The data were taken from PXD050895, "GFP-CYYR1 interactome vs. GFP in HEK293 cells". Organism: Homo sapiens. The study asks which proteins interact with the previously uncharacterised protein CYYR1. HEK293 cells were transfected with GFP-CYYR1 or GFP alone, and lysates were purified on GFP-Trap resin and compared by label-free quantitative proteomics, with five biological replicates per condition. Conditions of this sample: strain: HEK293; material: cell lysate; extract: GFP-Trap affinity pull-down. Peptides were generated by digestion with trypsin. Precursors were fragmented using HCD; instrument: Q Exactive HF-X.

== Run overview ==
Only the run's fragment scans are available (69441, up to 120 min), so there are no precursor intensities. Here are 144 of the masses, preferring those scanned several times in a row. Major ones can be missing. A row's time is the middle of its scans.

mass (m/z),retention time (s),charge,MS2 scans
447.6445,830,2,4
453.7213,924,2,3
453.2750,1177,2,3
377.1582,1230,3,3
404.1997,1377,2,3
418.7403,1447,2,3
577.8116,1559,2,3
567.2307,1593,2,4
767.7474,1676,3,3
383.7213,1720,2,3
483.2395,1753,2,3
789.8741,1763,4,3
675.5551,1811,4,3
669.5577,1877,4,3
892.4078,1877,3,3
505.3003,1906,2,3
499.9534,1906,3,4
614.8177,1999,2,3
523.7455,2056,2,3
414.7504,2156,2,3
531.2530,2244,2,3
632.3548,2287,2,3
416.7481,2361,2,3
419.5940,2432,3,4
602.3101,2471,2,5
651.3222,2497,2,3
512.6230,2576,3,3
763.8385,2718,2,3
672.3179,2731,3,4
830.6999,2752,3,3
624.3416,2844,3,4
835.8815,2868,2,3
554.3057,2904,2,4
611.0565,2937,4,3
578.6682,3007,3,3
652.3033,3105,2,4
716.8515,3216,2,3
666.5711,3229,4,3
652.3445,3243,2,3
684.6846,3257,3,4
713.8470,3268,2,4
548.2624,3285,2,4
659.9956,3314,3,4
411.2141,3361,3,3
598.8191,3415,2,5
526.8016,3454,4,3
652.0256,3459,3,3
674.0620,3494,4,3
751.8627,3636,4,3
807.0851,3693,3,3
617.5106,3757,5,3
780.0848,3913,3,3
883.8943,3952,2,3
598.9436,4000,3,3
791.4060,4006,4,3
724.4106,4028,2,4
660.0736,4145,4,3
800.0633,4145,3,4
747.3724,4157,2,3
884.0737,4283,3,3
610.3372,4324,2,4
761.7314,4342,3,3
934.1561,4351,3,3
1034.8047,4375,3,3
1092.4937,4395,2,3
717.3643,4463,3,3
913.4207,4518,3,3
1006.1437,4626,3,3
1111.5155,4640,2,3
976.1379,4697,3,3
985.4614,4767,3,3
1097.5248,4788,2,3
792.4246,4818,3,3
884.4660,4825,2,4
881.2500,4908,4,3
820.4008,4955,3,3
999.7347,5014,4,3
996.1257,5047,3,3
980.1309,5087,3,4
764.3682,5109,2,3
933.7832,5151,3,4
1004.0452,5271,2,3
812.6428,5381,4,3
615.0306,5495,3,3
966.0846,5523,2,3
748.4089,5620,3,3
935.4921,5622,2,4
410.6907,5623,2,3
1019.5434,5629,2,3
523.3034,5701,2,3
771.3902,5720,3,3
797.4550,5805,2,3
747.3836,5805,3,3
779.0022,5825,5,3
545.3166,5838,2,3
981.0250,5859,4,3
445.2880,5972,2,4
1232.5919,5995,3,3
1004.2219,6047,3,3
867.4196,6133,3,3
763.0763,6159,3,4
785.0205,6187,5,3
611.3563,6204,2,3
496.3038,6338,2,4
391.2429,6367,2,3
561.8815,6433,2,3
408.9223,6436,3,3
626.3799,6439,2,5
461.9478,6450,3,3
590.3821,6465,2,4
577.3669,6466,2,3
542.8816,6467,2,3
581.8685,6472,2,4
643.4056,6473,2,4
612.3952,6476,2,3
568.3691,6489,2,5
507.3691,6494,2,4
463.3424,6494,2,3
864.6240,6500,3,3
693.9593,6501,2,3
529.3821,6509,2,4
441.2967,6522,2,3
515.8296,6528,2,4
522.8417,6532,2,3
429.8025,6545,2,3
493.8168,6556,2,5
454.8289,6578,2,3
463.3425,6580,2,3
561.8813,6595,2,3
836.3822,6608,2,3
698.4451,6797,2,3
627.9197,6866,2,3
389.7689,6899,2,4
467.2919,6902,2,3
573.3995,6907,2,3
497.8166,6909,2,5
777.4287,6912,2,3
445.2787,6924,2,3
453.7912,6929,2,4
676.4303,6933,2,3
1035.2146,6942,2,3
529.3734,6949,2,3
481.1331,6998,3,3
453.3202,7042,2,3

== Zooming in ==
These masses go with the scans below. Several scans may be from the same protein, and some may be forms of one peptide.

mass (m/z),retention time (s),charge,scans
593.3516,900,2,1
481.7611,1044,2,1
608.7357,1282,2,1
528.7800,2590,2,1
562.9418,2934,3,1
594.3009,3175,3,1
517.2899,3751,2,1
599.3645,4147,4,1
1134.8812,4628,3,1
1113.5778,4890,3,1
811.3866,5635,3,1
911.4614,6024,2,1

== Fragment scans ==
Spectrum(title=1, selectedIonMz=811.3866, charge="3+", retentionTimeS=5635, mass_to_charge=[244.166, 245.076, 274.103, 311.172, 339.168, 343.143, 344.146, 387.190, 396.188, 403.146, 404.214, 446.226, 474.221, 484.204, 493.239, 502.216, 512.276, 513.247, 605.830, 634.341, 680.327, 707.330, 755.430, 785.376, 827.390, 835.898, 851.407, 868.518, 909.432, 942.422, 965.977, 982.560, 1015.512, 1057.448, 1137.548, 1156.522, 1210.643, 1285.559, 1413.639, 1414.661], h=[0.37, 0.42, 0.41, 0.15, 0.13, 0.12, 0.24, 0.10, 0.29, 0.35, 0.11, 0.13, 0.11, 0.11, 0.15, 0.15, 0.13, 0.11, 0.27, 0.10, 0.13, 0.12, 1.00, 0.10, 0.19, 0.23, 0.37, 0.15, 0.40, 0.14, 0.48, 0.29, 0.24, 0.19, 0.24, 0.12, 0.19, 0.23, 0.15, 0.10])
Putative IDs: {"SADEVLFTGVKEVDDFFEQEK": 0.99}
Source protein: Sorting nexin-5 (SNX5, Q9Y5X3)
Assignments:
245.076 → int DE
274.103 → b3
344.146 → int DEV
387.190 → y3-NH3
403.146 → b4
404.214 → y3
474.221 → a5
484.204 → b5-H2O
502.216 → b5
680.327 → y5
707.330 → y11^2+
785.376 → y13^2+
827.390 → y6
835.898 → y14^2+
909.432 → y15^2+
942.422 → y7
965.977 → y16^2+
1015.512 → y17^2+
1057.448 → y8
1137.548 → y19^2+
1156.522 → y9
1285.559 → y10

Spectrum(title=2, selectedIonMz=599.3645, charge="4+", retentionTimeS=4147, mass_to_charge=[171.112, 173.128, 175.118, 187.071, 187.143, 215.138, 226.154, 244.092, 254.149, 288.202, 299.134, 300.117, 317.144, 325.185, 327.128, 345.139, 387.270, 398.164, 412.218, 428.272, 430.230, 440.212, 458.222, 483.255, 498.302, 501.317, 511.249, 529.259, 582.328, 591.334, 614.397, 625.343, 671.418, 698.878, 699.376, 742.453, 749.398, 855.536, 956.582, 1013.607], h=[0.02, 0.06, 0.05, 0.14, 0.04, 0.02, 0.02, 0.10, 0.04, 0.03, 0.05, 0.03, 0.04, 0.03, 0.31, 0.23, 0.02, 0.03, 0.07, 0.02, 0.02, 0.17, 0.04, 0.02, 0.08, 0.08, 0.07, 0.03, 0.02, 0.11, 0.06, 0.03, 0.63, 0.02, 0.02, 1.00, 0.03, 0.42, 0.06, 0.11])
Putative IDs: {"SLPTPAVLLSPTKEPPPLLAKPK": 0.60, "another sequence or form": 0.40}
Source protein: Palladin (PALLD, Q8WX93), if the peptide is right
Assignments:
173.128 → a2
226.154 → y2-H2O

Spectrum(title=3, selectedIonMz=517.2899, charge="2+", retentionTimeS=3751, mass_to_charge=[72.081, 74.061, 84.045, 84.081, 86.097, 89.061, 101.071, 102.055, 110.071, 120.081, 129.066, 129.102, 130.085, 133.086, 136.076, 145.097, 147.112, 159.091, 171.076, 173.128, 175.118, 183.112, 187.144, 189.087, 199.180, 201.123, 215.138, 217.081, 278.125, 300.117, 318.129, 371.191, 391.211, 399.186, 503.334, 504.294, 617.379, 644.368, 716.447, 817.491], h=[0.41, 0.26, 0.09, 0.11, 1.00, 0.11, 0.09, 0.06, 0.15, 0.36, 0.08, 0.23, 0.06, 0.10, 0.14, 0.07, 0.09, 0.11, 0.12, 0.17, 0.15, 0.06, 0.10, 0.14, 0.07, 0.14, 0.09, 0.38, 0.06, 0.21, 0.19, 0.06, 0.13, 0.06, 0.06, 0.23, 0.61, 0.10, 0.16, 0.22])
Putative IDs: {"TDTVLILCR": 0.99}
Source protein: Calcyclin-binding protein (CACYBP, Q9HB71)
Assignments:
72.081 → immonium V
74.061 → a1
86.097 → immonium L/I
173.128 → int TV-CO
175.118 → y1
183.112 → int TV-H2O
189.087 → a2
201.123 → int TV
217.081 → b2
278.125 → y2
300.117 → b3-H2O
318.129 → b3
391.211 → y3
399.186 → b4-H2O
504.294 → y4
617.379 → y5
716.447 → y6
817.491 → y7

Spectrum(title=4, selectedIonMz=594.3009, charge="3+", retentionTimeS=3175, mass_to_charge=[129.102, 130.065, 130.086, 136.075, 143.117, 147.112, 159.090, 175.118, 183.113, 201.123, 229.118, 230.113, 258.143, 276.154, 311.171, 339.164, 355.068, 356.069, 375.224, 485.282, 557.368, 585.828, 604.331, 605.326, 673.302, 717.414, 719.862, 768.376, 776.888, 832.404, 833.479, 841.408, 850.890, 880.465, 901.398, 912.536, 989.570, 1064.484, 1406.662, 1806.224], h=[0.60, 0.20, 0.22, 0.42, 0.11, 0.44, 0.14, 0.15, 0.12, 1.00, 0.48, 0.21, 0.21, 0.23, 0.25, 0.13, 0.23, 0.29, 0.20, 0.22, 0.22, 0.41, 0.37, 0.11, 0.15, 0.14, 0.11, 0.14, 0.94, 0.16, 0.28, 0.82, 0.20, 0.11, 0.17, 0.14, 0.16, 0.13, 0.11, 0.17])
Putative IDs: {"VENTRWDYLTQVEK": 0.99}
Source protein: Calcyclin-binding protein (CACYBP, Q9HB71)
Assignments:
129.102 → y1-H2O
130.086 → y1-NH3
136.075 → immonium Y
147.112 → y1
159.090 → immonium W
201.123 → a2
229.118 → b2
230.113 → int TQ
258.143 → y2-H2O
276.154 → y2
375.224 → y3
604.331 → y5
717.414 → y6
719.862 → y11^2+
768.376 → b6-H2O
776.888 → y12^2+
832.404 → y13-H2O^2+
841.408 → y13^2+
880.465 → y7
1064.484 → b8
1406.662 → b11

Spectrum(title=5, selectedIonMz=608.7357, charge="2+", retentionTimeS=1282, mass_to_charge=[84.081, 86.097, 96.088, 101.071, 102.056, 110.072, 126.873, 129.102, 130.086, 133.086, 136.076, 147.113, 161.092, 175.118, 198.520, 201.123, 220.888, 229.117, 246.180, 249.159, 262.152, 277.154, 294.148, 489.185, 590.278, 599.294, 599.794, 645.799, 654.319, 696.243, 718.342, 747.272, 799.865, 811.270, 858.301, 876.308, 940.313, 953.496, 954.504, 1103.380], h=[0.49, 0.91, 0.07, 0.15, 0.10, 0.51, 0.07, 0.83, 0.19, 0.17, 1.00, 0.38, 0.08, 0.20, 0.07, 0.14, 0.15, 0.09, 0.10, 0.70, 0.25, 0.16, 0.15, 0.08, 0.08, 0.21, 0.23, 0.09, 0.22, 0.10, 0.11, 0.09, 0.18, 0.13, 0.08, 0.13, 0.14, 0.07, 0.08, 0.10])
Putative IDs: {"IYEDGDDDM[Oxidation]K": 0.99}
Source protein: Calcyclin-binding protein (CACYBP, Q9HB71)
Assignments:
84.081 → immonium K-NH3
86.097 → immonium L/I
102.056 → immonium E
129.102 → y1-H2O
130.086 → y1-NH3
136.076 → immonium Y
147.113 → y1
249.159 → a2
277.154 → b2
294.148 → y2
696.243 → y6
747.272 → y7-CH4SO
811.270 → y7
940.313 → y8
1103.380 → y9

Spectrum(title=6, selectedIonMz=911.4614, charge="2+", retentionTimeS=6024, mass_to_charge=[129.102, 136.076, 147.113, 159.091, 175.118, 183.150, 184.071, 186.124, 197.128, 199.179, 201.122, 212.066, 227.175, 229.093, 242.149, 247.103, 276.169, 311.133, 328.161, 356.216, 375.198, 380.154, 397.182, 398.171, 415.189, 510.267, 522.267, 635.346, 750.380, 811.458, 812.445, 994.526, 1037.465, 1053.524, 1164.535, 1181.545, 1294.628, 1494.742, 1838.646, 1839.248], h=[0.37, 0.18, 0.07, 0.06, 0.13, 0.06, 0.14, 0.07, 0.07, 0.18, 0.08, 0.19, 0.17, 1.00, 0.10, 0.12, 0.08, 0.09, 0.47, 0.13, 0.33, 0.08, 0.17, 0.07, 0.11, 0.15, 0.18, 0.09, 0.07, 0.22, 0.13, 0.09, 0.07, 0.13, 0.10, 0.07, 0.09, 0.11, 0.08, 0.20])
Putative IDs: {"NNVSLLQSCIDLFKNN": 0.99}
Source protein: Sorting nexin-5 (SNX5, Q9Y5X3)
Assignments:
199.179 → int LL-CO
201.122 → int SL
212.066 → b2-NH3
227.175 → int LL
229.093 → b2
242.149 → int LQ
247.103 → y2
276.169 → int FK
311.133 → b3-NH3
328.161 → b3
375.198 → y3
397.182 → b4-H2O
398.171 → b4-NH3
415.189 → b4
510.267 → b5-H2O
522.267 → y4
635.346 → y5
750.380 → y6
1053.524 → y9
1164.535 → y10-NH3
1181.545 → y10
1294.628 → y11
1494.742 → y13

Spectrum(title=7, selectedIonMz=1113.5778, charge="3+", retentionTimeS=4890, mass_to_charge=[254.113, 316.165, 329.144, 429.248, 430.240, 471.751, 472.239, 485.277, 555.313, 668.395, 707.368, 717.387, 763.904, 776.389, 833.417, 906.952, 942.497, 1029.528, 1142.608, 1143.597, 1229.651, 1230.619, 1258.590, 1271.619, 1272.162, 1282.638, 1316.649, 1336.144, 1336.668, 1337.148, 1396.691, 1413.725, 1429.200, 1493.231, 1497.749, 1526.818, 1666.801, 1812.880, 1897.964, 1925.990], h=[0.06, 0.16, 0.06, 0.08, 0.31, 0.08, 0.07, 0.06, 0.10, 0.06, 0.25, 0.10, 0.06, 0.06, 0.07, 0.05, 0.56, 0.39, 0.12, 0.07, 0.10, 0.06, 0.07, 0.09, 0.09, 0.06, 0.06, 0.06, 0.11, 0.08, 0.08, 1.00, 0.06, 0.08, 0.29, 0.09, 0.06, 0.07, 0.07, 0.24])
Putative IDs: {"LLQEALEAEERGGTPAFLPSSLSPQSSLPASR": 0.90}
Source protein: PDZ and LIM domain protein 2 (PDLIM2, Q96JY6)
Assignments:
316.165 → y3-NH3
329.144 → int QEA
429.248 → int PAFL
430.240 → y4
471.751 → y9^2+
472.239 → int PSSLS
555.313 → b5
668.395 → b6
707.368 → y14^2+
717.387 → y7
763.904 → y15^2+
833.417 → b16^2+
906.952 → b17^2+
942.497 → y9
1029.528 → y10
1142.608 → y11
1229.651 → y12
1282.638 → b11
1336.144 → y26^2+
1396.691 → b13
1413.725 → y14
1497.749 → b14
1526.818 → y15
1812.880 → b17
1925.990 → b18

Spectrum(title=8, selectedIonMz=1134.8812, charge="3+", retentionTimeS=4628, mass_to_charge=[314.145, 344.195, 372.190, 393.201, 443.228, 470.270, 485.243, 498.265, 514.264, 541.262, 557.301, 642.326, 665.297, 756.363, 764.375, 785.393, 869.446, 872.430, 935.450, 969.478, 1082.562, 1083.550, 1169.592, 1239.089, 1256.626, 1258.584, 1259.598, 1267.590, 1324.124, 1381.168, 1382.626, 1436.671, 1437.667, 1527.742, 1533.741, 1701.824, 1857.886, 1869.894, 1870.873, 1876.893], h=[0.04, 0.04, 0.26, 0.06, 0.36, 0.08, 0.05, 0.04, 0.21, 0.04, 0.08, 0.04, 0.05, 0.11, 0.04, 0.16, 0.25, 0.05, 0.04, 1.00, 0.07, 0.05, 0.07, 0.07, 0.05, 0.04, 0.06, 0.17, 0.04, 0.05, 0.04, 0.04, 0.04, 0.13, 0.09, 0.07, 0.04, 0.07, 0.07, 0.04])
Putative IDs: {"[Gln->pyro-Glu]-QFIAAQNLGPASGHGTPASSPSSSSLPSPMSPTPR": 0.99}
Source protein: Palladin (PALLD, Q8WX93)
Assignments:
314.145 → int AQN
344.195 → a3
372.190 → b3
393.201 → y7^2+
443.228 → b4
470.270 → y4
485.243 → y9^2+
514.264 → b5
557.301 → y5
642.326 → b6
756.363 → b7
764.375 → y15^2+
785.393 → y7
869.446 → b8
872.430 → y8
935.450 → y19^2+
969.478 → y9
1082.562 → y10
1169.592 → y11
1239.089 → y26^2+
1256.626 → y12
1258.584 → y27-H2O^2+
1267.590 → y27^2+
1381.168 → y29^2+
1436.671 → y30-NH3^2+
1527.742 → y15
1533.741 → b16
1701.824 → b18
1857.886 → b20-H2O
1869.894 → y19

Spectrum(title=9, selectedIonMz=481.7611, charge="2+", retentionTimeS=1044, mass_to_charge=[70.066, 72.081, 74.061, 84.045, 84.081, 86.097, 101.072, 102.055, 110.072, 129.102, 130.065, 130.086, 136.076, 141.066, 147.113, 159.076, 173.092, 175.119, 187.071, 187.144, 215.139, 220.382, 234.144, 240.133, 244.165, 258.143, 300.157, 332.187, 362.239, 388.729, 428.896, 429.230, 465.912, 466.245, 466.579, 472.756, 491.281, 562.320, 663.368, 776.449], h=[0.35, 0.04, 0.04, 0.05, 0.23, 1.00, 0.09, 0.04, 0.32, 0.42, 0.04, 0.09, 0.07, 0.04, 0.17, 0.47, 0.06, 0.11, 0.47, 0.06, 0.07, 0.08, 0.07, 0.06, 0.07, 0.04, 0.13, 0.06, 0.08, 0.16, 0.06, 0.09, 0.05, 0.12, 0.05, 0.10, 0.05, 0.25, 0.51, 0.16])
Putative IDs: {"DALTAEKSK": 0.99}
Source protein: Calcyclin-binding protein (CACYBP, Q9HB71)
Assignments:
74.061 → immonium T
84.045 → immonium E-H2O
84.081 → immonium K-NH3
86.097 → immonium L/I
102.055 → immonium E
129.102 → y1-H2O
130.086 → y1-NH3
147.113 → y1
159.076 → a2
173.092 → int TA
187.071 → b2
187.144 → int LT-CO
215.139 → int LT
234.144 → y2
240.133 → int EK-H2O
258.143 → int EK
300.157 → b3
332.187 → y6^2+
362.239 → y3
388.729 → y7^2+
472.756 → precursor-H2O^2+
491.281 → y4
562.320 → y5
663.368 → y6
776.449 → y7

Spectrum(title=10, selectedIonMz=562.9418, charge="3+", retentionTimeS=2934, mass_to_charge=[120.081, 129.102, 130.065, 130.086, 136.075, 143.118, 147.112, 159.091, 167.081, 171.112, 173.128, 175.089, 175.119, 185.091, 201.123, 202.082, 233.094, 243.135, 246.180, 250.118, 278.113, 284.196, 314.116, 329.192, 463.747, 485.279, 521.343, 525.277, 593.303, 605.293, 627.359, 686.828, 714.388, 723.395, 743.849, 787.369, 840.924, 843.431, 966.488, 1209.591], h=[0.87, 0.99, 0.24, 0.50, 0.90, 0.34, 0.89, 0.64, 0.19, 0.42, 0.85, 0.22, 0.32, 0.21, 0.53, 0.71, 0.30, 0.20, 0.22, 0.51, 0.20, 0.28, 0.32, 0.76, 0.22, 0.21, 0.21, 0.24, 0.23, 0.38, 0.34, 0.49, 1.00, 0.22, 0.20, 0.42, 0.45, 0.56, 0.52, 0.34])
Putative IDs: {"ISNYGWDQSDKFVK": 0.99}
Source protein: Calcyclin-binding protein (CACYBP, Q9HB71)
Assignments:
120.081 → immonium F
129.102 → y1-H2O
130.086 → y1-NH3
136.075 → immonium Y
147.112 → y1
159.091 → immonium W
173.128 → a2
201.123 → b2
202.082 → int SN
246.180 → y2
250.118 → int NY-CO
278.113 → int NY
521.343 → y4
605.293 → y10^2+
686.828 → y11^2+
723.395 → y6
743.849 → y12^2+
787.369 → y13^2+
966.488 → y8
1209.591 → y10

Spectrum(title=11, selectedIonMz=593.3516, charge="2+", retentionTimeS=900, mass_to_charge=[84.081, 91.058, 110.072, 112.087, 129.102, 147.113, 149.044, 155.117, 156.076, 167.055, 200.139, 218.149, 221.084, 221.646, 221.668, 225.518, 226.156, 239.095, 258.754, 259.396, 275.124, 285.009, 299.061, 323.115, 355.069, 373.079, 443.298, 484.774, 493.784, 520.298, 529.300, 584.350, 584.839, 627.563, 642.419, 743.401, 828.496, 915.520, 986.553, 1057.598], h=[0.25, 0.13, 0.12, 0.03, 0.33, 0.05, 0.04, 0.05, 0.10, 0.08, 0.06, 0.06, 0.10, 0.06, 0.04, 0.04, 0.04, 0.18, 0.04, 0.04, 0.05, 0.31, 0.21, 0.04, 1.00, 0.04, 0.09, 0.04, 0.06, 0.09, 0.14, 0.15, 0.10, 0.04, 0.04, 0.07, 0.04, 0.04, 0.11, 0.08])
Putative IDs: {"KAASGEAKPKAK": 0.99}
Source protein: Histone H1.4 (H1-4, P10412) (or a close relative)
Assignments:
84.081 → immonium K-NH3
129.102 → y1-H2O
147.113 → y1
200.139 → b2
218.149 → y2
443.298 → y4
484.774 → b10^2+
493.784 → y10^2+
520.298 → b11^2+
529.300 → y11^2+
584.350 → precursor-H2O^2+
584.839 → precursor-NH3^2+
642.419 → y6
743.401 → b8
828.496 → y8
915.520 → y9
986.553 → y10
1057.598 → y11

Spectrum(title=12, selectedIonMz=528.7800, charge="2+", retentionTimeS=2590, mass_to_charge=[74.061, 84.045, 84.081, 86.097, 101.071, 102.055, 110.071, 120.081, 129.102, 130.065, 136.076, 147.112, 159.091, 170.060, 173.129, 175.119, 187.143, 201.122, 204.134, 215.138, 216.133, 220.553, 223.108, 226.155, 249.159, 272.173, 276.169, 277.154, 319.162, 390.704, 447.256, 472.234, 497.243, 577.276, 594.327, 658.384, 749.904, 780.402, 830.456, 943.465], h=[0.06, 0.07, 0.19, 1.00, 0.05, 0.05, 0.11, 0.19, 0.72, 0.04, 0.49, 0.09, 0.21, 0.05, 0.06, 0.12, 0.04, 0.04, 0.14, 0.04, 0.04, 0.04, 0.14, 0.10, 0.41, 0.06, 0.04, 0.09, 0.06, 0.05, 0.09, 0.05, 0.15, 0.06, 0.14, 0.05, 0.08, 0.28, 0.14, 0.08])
Putative IDs: {"IYWFKDGK": 0.99}
Source protein: Palladin (PALLD, Q8WX93)
Assignments:
84.081 → immonium K-NH3
86.097 → immonium L/I
120.081 → immonium F
129.102 → y1-H2O
136.076 → immonium Y
147.112 → y1
159.091 → immonium W
204.134 → y2
249.159 → a2
276.169 → int FK
277.154 → b2
319.162 → y3
390.704 → y6^2+
447.256 → y4
472.234 → y7^2+
577.276 → int WFKD
594.327 → y5
780.402 → y6
943.465 → y7

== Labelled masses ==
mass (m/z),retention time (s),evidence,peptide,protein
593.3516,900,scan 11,KAASGEAKPKAK,H1-4 (or a close relative)
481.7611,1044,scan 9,DALTAEKSK,CACYBP
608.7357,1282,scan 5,IYEDGDDDM[Oxidation]K,CACYBP
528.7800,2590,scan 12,IYWFKDGK,PALLD
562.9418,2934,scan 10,ISNYGWDQSDKFVK,CACYBP
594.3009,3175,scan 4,VENTRWDYLTQVEK,CACYBP
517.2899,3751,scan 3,TDTVLILCR,CACYBP
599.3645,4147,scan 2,SLPTPAVLLSPTKEPPPLLAKPK (uncertain),"PALLD, if the peptide is right"
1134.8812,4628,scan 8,[Gln->pyro-Glu]-QFIAAQNLGPASGHGTPASSPSSSSLPSPMSPTPR,PALLD
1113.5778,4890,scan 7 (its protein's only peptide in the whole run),LLQEALEAEERGGTPAFLPSSLSPQSSLPASR,PDLIM2 (rests on one peptide)
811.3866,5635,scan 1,SADEVLFTGVKEVDDFFEQEK,SNX5
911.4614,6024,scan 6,NNVSLLQSCIDLFKNN,SNX5

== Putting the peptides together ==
- Scans 1 and 6: 2 peptides of Sorting nexin-5 (SNX5, Q9Y5X3). These scans cover residues 193-213 and 389-404 of its 404 residues.
- Scans 3, 4, 5, 9 and 10: 5 peptides of Calcyclin-binding protein (CACYBP, Q9HB71). These scans cover residues 27-35, 75-88, 147-155, 158-171 and 198-207 of its 228 residues.
- Scans 8 and 12: 2 peptides of Palladin (PALLD, Q8WX93). These scans cover residues 736-770 and 1032-1039 of its 1383 residues. Scan 2 may belong here too.